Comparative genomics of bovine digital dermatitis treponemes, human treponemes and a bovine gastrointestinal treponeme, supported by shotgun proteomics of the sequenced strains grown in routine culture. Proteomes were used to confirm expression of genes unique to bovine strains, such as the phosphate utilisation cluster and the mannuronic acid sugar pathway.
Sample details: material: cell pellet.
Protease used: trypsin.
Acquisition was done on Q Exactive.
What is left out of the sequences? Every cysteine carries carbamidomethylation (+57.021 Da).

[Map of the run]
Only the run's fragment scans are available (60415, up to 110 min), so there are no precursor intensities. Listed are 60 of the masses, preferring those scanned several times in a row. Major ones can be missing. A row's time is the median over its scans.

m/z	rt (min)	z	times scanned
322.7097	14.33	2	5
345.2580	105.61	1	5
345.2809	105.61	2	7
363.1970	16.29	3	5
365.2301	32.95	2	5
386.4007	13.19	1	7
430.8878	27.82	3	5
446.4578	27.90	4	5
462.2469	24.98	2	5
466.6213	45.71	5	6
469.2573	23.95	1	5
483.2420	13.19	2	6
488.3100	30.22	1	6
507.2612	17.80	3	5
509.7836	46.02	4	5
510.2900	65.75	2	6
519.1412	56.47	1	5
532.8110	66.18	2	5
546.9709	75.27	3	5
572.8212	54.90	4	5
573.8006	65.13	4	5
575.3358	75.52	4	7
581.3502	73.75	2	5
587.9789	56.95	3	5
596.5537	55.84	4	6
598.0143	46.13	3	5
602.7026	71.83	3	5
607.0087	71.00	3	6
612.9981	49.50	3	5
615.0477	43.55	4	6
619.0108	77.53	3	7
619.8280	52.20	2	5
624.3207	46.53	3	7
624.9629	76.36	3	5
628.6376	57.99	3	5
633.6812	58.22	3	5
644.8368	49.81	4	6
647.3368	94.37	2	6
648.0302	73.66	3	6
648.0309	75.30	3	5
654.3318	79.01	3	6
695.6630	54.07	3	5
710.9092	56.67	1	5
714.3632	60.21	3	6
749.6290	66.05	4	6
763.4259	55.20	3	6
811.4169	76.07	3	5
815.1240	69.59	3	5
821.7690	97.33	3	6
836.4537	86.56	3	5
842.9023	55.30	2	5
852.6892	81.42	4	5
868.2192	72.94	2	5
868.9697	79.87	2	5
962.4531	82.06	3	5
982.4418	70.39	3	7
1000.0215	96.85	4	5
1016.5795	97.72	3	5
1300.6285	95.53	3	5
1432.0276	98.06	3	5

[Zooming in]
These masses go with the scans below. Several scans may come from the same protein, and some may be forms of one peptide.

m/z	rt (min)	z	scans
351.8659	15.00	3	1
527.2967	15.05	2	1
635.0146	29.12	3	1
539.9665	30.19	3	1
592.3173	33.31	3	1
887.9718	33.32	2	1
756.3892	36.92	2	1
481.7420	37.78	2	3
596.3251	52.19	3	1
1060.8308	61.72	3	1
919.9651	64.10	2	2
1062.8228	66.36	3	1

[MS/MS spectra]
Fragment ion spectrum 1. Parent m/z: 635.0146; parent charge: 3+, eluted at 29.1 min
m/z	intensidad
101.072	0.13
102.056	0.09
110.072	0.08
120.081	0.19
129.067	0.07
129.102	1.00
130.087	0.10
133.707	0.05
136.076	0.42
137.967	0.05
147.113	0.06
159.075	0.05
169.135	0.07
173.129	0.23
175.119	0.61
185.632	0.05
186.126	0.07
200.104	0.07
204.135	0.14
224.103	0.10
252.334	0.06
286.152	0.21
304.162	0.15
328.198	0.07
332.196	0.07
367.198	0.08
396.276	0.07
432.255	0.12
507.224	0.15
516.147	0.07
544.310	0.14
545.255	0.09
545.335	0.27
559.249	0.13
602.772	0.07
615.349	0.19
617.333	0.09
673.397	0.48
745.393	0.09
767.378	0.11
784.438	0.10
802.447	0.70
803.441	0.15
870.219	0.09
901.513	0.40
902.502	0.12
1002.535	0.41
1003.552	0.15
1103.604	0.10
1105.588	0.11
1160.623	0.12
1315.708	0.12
Best candidate: KSGTGLAQGTTVEQLKER [99%]
Source protein: Factor H binding protein B domain-containing protein (TPHV1_40117, A0A0B7GVB5, Treponema phagedenis)
Identified fragments: 101.07 -> Q immonium, 102.06 -> E immonium, 159.08 -> GT internal, 175.12 -> y1, 200.10 -> AQ internal, 286.15 -> y2-H2O, 304.16 -> y2, 328.20 -> y5-H2O++, 432.26 -> y3, 544.31 -> b6, 545.34 -> y4, 615.35 -> b7, 673.40 -> y5, 784.44 -> y6-H2O, 802.45 -> y6, 901.51 -> y7, 1002.54 -> b11, 1103.60 -> y9, 1160.62 -> y10

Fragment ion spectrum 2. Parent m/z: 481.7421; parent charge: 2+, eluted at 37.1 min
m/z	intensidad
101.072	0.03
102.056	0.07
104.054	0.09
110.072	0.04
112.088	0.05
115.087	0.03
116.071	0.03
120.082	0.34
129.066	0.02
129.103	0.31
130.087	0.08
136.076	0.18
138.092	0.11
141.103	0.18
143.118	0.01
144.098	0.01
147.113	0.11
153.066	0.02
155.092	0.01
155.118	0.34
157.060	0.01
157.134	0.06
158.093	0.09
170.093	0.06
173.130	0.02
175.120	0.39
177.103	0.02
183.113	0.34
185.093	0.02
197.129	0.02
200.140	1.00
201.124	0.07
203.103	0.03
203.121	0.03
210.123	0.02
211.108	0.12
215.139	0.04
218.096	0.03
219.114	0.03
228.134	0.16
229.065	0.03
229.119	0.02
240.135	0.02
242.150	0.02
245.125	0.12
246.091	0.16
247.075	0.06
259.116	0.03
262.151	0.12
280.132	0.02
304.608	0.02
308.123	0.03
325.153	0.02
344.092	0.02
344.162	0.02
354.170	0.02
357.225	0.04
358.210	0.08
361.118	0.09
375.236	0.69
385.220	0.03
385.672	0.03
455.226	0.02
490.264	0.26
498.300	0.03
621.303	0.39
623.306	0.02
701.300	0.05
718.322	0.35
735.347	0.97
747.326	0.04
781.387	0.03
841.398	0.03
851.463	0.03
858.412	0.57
Best candidate: NLNMDLSR [99%]
Source protein: Factor H binding protein B domain-containing protein (TPHV1_40117, A0A0B7GVB5, Treponema phagedenis)
Identified fragments: 104.05 -> M immonium, 112.09 -> R-NH3 immonium, 158.09 -> y1-NH3, 173.13 -> LS-CO internal, 175.12 -> y1, 183.11 -> LS-H2O internal, 200.14 -> a2, 201.12 -> LS internal, 210.12 -> b2-H2O, 211.11 -> b2-NH3, 218.10 -> NM-CO internal, 228.13 -> b2, 229.12 -> DL internal, 245.13 -> y2-NH3, 246.09 -> NM internal, 247.08 -> MD internal, 262.15 -> y2, 325.15 -> b3-NH3, 357.23 -> y3-H2O, 358.21 -> y3-NH3, 361.12 -> NMD internal, 375.24 -> y3, 490.26 -> y4, 621.30 -> y5, 718.32 -> y6-NH3, 735.35 -> y6

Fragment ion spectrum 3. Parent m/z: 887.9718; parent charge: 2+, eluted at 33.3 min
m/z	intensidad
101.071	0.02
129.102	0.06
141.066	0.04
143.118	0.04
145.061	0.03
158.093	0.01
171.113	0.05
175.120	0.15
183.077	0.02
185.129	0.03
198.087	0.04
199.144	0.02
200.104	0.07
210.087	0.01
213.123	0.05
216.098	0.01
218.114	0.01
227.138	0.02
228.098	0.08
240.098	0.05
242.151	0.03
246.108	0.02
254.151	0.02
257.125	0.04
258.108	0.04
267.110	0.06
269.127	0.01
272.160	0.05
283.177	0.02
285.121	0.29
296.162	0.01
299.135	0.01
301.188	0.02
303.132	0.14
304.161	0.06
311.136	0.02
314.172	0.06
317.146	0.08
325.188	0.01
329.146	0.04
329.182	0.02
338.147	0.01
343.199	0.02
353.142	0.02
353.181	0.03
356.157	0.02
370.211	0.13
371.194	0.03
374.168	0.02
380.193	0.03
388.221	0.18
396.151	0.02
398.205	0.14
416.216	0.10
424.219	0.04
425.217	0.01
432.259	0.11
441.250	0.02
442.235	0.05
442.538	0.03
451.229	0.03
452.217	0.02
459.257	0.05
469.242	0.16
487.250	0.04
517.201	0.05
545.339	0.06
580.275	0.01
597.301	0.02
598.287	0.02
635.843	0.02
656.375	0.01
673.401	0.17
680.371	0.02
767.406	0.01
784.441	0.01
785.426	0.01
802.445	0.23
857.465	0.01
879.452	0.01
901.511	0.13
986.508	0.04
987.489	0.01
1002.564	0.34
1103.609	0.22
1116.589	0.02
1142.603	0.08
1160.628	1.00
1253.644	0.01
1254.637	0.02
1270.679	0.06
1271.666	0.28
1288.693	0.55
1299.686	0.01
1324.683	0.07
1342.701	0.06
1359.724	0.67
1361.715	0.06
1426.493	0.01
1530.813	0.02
Relative to scan 1, the neutral mass is about 128.09 Da lighter. Shared peaks include that scan's y2, y3, y4, y5, y6, y7, y9 and y10. Moved by the same mass: scan 1's b6 to 416.22 (b5 here), b7 to 487.25 (b6 here).
Best candidate: SGTGLAQGTTVEQLKER [99%]
Source protein: Factor H binding protein B domain-containing protein (TPHV1_40117, A0A0B7GVB5, Treponema phagedenis)
Identified fragments: 101.07 -> Q immonium, 143.12 -> GL-CO internal, 145.06 -> b2, 158.09 -> y1-NH3, 171.11 -> GL internal, 175.12 -> y1, 185.13 -> LA internal, 198.09 -> GTG-H2O internal, 200.10 -> AQ internal, 216.10 -> GTG internal, 218.11 -> a3, 228.10 -> b3-H2O, 240.10 -> EQ-H2O internal, 242.15 -> QL internal, 246.11 -> b3, 254.15 -> TGL-H2O internal, 257.13 -> AQG internal, 258.11 -> EQ internal, 272.16 -> TGL internal, 285.12 -> b4-H2O, 303.13 -> b4, 304.16 -> y2, 329.18 -> GTGL internal, 343.20 -> TGLA internal, 353.18 -> EQL-H2O internal, 370.21 -> GLAQ internal, 371.19 -> EQL internal, 388.22 -> a5, 398.21 -> b5-H2O, 416.22 -> b5, 432.26 -> y3, 459.26 -> a6, 469.24 -> b6-H2O, 487.25 -> b6, 545.34 -> y4, 597.30 -> b7-H2O, 598.29 -> b7-NH3, 635.84 -> y11-H2O++, 656.38 -> y5-NH3, 673.40 -> y5, 680.37 -> y12++, 784.44 -> y6-H2O, 785.43 -> y6-NH3, 802.45 -> y6, 879.45 -> p-NH3++, 901.51 -> y7, 1002.56 -> y8, 1103.61 -> y9, 1160.63 -> y10, 1270.68 -> y11-H2O, 1271.67 -> y11-NH3, 1288.69 -> y11, 1342.70 -> y12-NH3, 1359.72 -> y12

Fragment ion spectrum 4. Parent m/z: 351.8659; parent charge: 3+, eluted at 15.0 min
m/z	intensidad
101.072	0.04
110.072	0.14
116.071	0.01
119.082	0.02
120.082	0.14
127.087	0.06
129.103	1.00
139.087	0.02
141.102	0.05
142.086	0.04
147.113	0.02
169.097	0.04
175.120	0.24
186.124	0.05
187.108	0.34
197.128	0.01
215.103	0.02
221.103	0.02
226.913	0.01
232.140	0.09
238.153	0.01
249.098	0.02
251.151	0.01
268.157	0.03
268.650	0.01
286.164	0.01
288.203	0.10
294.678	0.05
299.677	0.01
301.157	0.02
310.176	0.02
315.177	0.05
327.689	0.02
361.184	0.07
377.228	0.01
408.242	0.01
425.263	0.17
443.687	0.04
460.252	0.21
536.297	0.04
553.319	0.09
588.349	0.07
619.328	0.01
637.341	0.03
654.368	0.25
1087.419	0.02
Best candidate: GKDVTQHIR [99%]
Source protein: Capsule assembly Wzi family protein (FUT82_06635, A0A0B7GV32, Treponema phagedenis)
Identified fragments: 101.07 -> Q immonium, 110.07 -> H immonium, 169.10 -> b2-NH3, 175.12 -> y1, 186.12 -> b2, 268.65 -> y4-NH3++, 288.20 -> y2, 327.69 -> y5++, 425.26 -> y3, 536.30 -> y4-NH3, 553.32 -> y4, 637.34 -> y5-NH3, 654.37 -> y5

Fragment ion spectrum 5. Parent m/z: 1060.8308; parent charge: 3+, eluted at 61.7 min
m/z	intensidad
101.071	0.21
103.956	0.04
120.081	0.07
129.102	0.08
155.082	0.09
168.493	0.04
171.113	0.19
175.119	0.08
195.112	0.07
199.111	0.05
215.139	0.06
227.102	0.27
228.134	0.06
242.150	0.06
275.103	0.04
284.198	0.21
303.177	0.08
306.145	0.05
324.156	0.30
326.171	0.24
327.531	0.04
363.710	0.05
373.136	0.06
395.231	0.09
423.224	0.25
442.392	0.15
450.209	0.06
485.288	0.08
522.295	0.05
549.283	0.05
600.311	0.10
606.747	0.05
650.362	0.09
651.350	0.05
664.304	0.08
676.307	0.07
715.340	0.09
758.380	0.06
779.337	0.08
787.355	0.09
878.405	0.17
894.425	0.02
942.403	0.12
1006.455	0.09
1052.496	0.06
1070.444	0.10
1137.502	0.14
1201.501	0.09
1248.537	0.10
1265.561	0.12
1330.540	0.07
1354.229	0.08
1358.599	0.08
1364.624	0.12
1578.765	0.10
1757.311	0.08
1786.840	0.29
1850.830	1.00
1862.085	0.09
Best candidate: FTLQEDAVGPGSQPPEVVQMQYDDVM(+15.99)QR [90%]
Source protein: a variant or close relative of Factor H binding protein B domain-containing protein (TPHV1_40117, A0A0B7GVB5, Treponema phagedenis)
Identified fragments: 101.07 -> Q immonium, 120.08 -> F immonium, 175.12 -> y1, 228.13 -> AVG internal, 303.18 -> y2, 306.15 -> PPE-H2O internal, 324.16 -> PPE internal, 326.17 -> PEV internal, 373.14 -> QED internal, 423.22 -> PPEV internal, 450.21 -> y3, 522.30 -> PPEVV internal, 549.28 -> y4, 600.31 -> y5-CH4SO, 664.30 -> y5, 715.34 -> y6-CH4SO, 779.34 -> y6, 787.36 -> b7-H2O, 878.41 -> y7-CH4SO, 942.40 -> y7, 1006.46 -> y8-CH4SO, 1070.44 -> y8, 1137.50 -> y9-CH4SO, 1201.50 -> y9, 1265.56 -> y10-CH4SO, 1364.62 -> y11-CH4SO, 1786.84 -> y15-CH4SO, 1850.83 -> y15

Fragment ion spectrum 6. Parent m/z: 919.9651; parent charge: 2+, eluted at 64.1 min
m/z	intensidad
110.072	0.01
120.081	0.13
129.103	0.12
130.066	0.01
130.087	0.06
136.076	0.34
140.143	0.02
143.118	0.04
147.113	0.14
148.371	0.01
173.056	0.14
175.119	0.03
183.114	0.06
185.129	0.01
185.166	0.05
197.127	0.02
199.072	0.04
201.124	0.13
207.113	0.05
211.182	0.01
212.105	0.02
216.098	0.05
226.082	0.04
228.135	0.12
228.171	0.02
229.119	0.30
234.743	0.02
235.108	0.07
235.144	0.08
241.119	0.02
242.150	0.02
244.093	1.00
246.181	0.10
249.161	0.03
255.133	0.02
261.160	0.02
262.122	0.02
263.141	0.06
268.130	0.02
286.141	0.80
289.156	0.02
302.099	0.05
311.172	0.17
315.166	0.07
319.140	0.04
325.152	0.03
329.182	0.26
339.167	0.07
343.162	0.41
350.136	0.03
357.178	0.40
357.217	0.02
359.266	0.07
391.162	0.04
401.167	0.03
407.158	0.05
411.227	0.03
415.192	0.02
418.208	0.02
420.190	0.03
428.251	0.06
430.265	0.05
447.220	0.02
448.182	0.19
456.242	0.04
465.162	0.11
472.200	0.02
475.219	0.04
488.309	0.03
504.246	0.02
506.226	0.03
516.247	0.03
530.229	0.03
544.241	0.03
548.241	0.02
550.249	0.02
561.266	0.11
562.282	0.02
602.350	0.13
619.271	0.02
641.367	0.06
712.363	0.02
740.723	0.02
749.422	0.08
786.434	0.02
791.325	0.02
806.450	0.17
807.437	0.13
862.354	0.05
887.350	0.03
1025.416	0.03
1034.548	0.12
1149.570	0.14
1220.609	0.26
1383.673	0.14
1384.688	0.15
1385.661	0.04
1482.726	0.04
Best candidate: IDGAVYADDIGFNEIVK [99%]
Source protein: Capsule assembly Wzi family protein (FUT82_06635, A0A0B7GV32, Treponema phagedenis)
Identified fragments: 120.08 -> F immonium, 129.10 -> y1-H2O, 130.09 -> y1-NH3, 136.08 -> Y immonium, 147.11 -> y1, 173.06 -> DG internal, 201.12 -> a2, 207.11 -> YA-CO internal, 216.10 -> NE-CO internal, 226.08 -> NE-H2O internal, 228.14 -> GAV internal, 228.17 -> y2-H2O, 229.12 -> b2, 235.11 -> YA internal, 235.14 -> VY-CO internal, 244.09 -> NE internal, 246.18 -> y2, 263.14 -> VY internal, 268.13 -> b3-H2O, 286.14 -> b3, 302.10 -> ADD internal, 319.14 -> GFN internal, 329.18 -> a4, 339.17 -> b4-H2O, 343.16 -> DGAV internal, 350.14 -> YAD internal, 357.18 -> b4, 359.27 -> y3, 391.16 -> FNE internal, 401.17 -> DDIG internal, 428.25 -> a5, 448.18 -> GFNE internal, 456.24 -> b5, 465.16 -> YADD internal, 488.31 -> y4, 504.25 -> FNEI internal, 602.35 -> y5, 749.42 -> y6, 806.45 -> y7, 1034.55 -> y9, 1149.57 -> y10, 1220.61 -> y11, 1383.67 -> y12, 1384.69 -> y12 M+1, 1482.73 -> y13

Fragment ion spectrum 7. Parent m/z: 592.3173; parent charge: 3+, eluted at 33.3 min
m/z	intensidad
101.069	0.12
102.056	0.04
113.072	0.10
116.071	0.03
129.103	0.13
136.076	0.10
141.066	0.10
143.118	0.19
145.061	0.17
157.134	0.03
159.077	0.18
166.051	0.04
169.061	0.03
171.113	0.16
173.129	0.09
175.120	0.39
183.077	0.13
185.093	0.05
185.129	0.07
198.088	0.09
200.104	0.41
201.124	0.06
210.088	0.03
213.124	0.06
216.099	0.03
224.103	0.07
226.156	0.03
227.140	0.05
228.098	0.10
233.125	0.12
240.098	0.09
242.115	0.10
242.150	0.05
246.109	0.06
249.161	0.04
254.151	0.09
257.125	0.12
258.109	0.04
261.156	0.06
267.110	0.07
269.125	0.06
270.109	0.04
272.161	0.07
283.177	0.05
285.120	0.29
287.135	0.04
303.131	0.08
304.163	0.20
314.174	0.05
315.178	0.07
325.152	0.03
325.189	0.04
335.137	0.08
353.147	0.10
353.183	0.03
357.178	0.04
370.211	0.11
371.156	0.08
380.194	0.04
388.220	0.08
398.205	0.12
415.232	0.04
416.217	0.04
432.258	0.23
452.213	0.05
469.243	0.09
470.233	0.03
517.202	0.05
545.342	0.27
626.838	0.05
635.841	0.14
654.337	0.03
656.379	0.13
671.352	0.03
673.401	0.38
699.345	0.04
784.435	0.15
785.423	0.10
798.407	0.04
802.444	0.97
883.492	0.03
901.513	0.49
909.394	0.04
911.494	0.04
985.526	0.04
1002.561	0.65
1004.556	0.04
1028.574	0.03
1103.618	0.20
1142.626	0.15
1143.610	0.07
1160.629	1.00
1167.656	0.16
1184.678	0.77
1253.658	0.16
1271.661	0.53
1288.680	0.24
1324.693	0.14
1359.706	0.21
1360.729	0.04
Same neutral mass as scan 3, at another charge and at about the same time. Shared peaks include scan 3's y4, y5, y6, y7, y8, y9, y10 and y11.
Best candidate: SGTGLAQGTTVEQLKER [99%]
Source protein: Factor H binding protein B domain-containing protein (TPHV1_40117, A0A0B7GVB5, Treponema phagedenis)
Identified fragments: 102.06 -> E immonium, 141.07 -> GT-H2O internal, 143.12 -> GL-CO internal, 145.06 -> b2, 157.13 -> LA-CO internal, 159.08 -> GT internal, 171.11 -> GL internal, 173.13 -> TV-CO internal, 175.12 -> y1, 185.13 -> LA internal, 198.09 -> GTG-H2O internal, 200.10 -> AQ internal, 201.12 -> TV internal, 216.10 -> GTG internal, 228.10 -> b3-H2O, 240.10 -> EQ-H2O internal, 242.15 -> QL internal, 246.11 -> b3, 254.15 -> TGL-H2O internal, 257.13 -> AQG internal, 258.11 -> EQ internal, 272.16 -> TGL internal, 285.12 -> b4-H2O, 287.14 -> y2-NH3, 303.13 -> b4, 304.16 -> y2, 357.18 -> VEQ internal, 370.21 -> GLAQ internal, 388.22 -> a5, 398.21 -> b5-H2O, 415.23 -> y3-NH3, 416.22 -> b5, 432.26 -> y3, 469.24 -> b6-H2O, 545.34 -> y4, 635.84 -> y11-H2O++, 656.38 -> y5-NH3, 673.40 -> y5, 784.44 -> y6-H2O, 785.42 -> y6-NH3, 802.44 -> y6, 901.51 -> y7, 985.53 -> y8-NH3, 1002.56 -> y8, 1103.62 -> y9, 1142.63 -> y10-H2O, 1143.61 -> y10-NH3, 1160.63 -> y10, 1271.66 -> y11-NH3, 1288.68 -> y11

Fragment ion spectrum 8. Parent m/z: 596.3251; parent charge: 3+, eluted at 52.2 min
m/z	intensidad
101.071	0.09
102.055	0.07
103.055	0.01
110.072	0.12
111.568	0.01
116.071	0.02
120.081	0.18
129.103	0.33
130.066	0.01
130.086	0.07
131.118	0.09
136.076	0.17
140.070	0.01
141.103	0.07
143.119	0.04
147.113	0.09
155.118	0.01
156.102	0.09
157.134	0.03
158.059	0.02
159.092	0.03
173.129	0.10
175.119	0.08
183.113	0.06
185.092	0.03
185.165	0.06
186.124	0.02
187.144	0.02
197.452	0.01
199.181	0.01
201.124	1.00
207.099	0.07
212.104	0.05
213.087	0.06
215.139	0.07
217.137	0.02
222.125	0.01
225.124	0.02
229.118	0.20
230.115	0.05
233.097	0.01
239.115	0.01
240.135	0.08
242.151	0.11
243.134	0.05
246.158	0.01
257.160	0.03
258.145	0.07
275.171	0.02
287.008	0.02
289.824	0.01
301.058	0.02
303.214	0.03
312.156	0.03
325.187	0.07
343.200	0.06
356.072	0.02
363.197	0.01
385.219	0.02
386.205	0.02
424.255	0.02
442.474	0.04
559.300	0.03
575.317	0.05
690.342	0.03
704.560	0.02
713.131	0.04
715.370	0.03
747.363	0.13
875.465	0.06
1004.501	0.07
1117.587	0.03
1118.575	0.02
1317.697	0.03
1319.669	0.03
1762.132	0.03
Best candidate: DILQTVIEKGDATQQK [99%]
Source protein: Capsule assembly Wzi family protein (FUT82_06635, A0A0B7GV32, Treponema phagedenis)
Identified fragments: 101.07 -> Q immonium, 102.06 -> E immonium, 129.10 -> y1-H2O, 130.09 -> y1-NH3, 147.11 -> y1, 201.12 -> a2, 229.12 -> b2, 257.16 -> y2-H2O, 258.15 -> y2-NH3, 275.17 -> y2, 325.19 -> LQT-H2O internal, 343.20 -> LQT internal, 385.22 -> y3-H2O, 386.21 -> y3-NH3, 559.30 -> y10++, 575.32 -> y5, 690.34 -> y6, 747.36 -> y7, 875.47 -> y8, 1004.50 -> y9, 1117.59 -> y10, 1317.70 -> y12

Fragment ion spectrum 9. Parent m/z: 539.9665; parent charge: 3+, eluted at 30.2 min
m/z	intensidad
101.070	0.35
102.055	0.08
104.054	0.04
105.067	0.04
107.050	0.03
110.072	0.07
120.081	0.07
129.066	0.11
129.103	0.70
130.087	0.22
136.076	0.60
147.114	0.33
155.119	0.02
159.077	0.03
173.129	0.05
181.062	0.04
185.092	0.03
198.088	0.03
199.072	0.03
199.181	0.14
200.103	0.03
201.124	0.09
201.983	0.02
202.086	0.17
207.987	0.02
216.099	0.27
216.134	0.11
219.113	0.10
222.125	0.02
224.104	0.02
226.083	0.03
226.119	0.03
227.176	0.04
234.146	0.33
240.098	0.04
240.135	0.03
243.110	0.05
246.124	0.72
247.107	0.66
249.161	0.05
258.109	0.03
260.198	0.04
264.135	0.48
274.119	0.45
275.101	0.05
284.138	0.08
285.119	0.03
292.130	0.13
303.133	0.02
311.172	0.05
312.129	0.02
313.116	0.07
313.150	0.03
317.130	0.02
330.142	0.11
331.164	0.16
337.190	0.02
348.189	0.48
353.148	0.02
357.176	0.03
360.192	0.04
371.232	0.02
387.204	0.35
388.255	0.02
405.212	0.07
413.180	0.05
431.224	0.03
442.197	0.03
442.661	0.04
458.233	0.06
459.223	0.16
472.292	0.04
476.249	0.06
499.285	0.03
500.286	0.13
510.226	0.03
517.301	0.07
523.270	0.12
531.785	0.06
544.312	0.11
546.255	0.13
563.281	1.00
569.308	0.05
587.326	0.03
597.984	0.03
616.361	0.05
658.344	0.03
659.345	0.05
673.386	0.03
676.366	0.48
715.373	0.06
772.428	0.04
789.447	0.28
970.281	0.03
Against scan 1, this peptide measures about 285.14 Da lighter. Recurring here: scan 1's b6. Moved by the same mass: scan 1's y3 to 147.11 (y1 here), y4 to 260.20 (y2 here), y5 to 388.26 (y3 here), y6 to 517.30 (y4 here), y7 to 616.36 (y5 here).
Best candidate: KSGTGLAQGTTVEQLK [90%]
Source protein: Factor H binding protein B domain-containing protein (TPHV1_40117, A0A0B7GVB5, Treponema phagedenis)
Identified fragments: 101.07 -> Q immonium, 102.06 -> E immonium, 129.10 -> y1-H2O, 130.09 -> y1-NH3, 147.11 -> y1, 216.13 -> b2, 260.20 -> y2, 357.18 -> b4-NH3, 371.23 -> y3-NH3, 388.26 -> y3, 431.22 -> b5, 499.29 -> y4-H2O, 517.30 -> y4, 544.31 -> b6, 616.36 -> y5
Probable co-eluting peptide: QYLLSQNSK (2+), giving 234.15 -> y2, 292.13 -> b2, 348.19 -> y3, 405.21 -> b3, 476.25 -> y4, 563.28 -> y5, 676.37 -> y6, 789.45 -> y7

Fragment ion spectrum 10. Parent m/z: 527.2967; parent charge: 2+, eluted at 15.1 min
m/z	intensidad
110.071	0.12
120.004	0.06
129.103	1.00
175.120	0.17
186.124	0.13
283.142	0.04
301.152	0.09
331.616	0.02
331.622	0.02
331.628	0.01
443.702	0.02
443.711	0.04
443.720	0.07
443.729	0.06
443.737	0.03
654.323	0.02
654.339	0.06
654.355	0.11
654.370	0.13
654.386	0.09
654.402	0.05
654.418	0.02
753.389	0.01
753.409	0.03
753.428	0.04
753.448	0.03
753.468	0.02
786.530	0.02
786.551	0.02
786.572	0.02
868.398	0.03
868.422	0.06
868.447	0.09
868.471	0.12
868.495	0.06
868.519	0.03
The same neutral mass as scan 4, at another charge and at about the same time. Shared peaks include scan 4's b2, y1 and y5.
Best candidate: GKDVTQHIR [95%]
Source protein: Capsule assembly Wzi family protein (FUT82_06635, A0A0B7GV32, Treponema phagedenis)
Identified fragments: 110.07 -> H immonium, 175.12 -> y1, 186.12 -> b2, 283.14 -> b3-H2O, 301.15 -> b3, 654.37 -> y5, 868.47 -> y7

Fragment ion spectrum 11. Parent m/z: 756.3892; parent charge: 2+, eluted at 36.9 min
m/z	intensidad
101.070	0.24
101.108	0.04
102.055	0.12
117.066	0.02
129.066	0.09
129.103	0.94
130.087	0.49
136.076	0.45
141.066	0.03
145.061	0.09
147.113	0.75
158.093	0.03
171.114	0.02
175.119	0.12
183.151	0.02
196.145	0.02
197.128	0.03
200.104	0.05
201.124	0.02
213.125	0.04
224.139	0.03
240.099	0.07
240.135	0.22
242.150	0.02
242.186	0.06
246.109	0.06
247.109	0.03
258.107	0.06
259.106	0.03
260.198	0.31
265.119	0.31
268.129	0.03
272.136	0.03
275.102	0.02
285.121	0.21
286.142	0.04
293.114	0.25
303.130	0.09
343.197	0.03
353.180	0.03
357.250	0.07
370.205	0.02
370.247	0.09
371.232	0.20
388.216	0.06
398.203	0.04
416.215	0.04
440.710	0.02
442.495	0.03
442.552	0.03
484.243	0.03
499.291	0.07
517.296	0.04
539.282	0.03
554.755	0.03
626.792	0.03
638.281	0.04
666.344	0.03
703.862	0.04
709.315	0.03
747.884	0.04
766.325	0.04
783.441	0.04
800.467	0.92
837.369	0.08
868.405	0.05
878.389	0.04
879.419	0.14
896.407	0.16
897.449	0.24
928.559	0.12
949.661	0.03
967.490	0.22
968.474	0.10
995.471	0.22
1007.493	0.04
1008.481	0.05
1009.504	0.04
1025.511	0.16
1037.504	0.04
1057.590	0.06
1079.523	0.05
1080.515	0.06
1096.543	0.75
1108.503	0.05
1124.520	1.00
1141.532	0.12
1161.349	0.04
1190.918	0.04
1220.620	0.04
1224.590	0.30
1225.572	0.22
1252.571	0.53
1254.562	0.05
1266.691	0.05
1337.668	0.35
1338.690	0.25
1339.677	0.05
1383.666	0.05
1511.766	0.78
Best candidate: not identified

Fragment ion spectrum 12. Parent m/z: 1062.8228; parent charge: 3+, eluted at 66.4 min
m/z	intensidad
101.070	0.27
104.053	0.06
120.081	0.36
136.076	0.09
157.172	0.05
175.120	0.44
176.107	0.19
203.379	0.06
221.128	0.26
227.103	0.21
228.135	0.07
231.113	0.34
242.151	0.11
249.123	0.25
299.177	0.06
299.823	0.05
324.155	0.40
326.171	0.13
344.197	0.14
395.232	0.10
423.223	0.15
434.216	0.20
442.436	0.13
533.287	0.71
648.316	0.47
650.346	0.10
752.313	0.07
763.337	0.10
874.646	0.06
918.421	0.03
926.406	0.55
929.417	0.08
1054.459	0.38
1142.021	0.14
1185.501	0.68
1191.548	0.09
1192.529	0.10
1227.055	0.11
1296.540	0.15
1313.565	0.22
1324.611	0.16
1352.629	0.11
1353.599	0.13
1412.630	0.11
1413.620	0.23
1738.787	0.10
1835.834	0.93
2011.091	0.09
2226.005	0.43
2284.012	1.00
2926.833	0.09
Best candidate: FTLQEDAVGPGSQPPEVVQMQYDDVMQR + a sodium ion in place of a proton (+21.982 Da) (site open) [90%]
Source protein: a variant or close relative of Factor H binding protein B domain-containing protein (TPHV1_40117, A0A0B7GVB5, Treponema phagedenis)
Identified fragments: 101.07 -> Q immonium, 104.05 -> M immonium, 120.08 -> F immonium, 136.08 -> Y immonium, 175.12 -> y1, 221.13 -> a2, 228.14 -> VQ internal, 231.11 -> b2-H2O, 242.15 -> LQ internal, 249.12 -> b2, 344.20 -> b3-H2O, 434.22 -> y3, 533.29 -> y4, 648.32 -> y5, 763.34 -> y6, 926.41 -> y7, 1054.46 -> y8, 1142.02 -> y20++, 1185.50 -> y9, 1191.55 -> y21++, 1227.06 -> y22++, 1296.54 -> y10-NH3, 1313.57 -> y10, 1412.63 -> y11, 2226.01 -> y19

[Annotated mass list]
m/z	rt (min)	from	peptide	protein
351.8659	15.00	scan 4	GKDVTQHIR	Capsule assembly Wzi family protein (A0A0B7GV32)
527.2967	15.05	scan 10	GKDVTQHIR	Capsule assembly Wzi family protein (A0A0B7GV32)
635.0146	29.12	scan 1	KSGTGLAQGTTVEQLKER	Factor H binding protein B domain-containing protein (A0A0B7GVB5)
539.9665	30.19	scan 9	KSGTGLAQGTTVEQLK	Factor H binding protein B domain-containing protein (A0A0B7GVB5)
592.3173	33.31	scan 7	SGTGLAQGTTVEQLKER	Factor H binding protein B domain-containing protein (A0A0B7GVB5)
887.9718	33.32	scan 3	SGTGLAQGTTVEQLKER	Factor H binding protein B domain-containing protein (A0A0B7GVB5)
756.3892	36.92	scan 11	not assigned	-
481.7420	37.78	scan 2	NLNMDLSR	Factor H binding protein B domain-containing protein (A0A0B7GVB5)
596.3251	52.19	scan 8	DILQTVIEKGDATQQK	Capsule assembly Wzi family protein (A0A0B7GV32)
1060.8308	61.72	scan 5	FTLQEDAVGPGSQPPEVVQMQYDDVM(+15.99)QR	a variant or close relative of Factor H binding protein B domain-containing protein (A0A0B7GVB5)
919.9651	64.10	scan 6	IDGAVYADDIGFNEIVK	Capsule assembly Wzi family protein (A0A0B7GV32)
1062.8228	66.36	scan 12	FTLQEDAVGPGSQPPEVVQMQYDDVMQR + a sodium ion in place of a proton (+21.982 Da) (site open)	a variant or close relative of Factor H binding protein B domain-containing protein (A0A0B7GVB5)

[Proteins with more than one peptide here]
- Scans 1, 2, 3, 5, 7, 9 and 12: 5 peptides of Factor H binding protein B domain-containing protein (TPHV1_40117, A0A0B7GVB5, Treponema phagedenis) or of its close relatives.
- Scans 4, 6, 8 and 10: 3 peptides of Capsule assembly Wzi family protein (FUT82_06635, A0A0B7GV32, Treponema phagedenis). These scans cover residues 58-73, 315-331 and 551-559 of its 566 residues.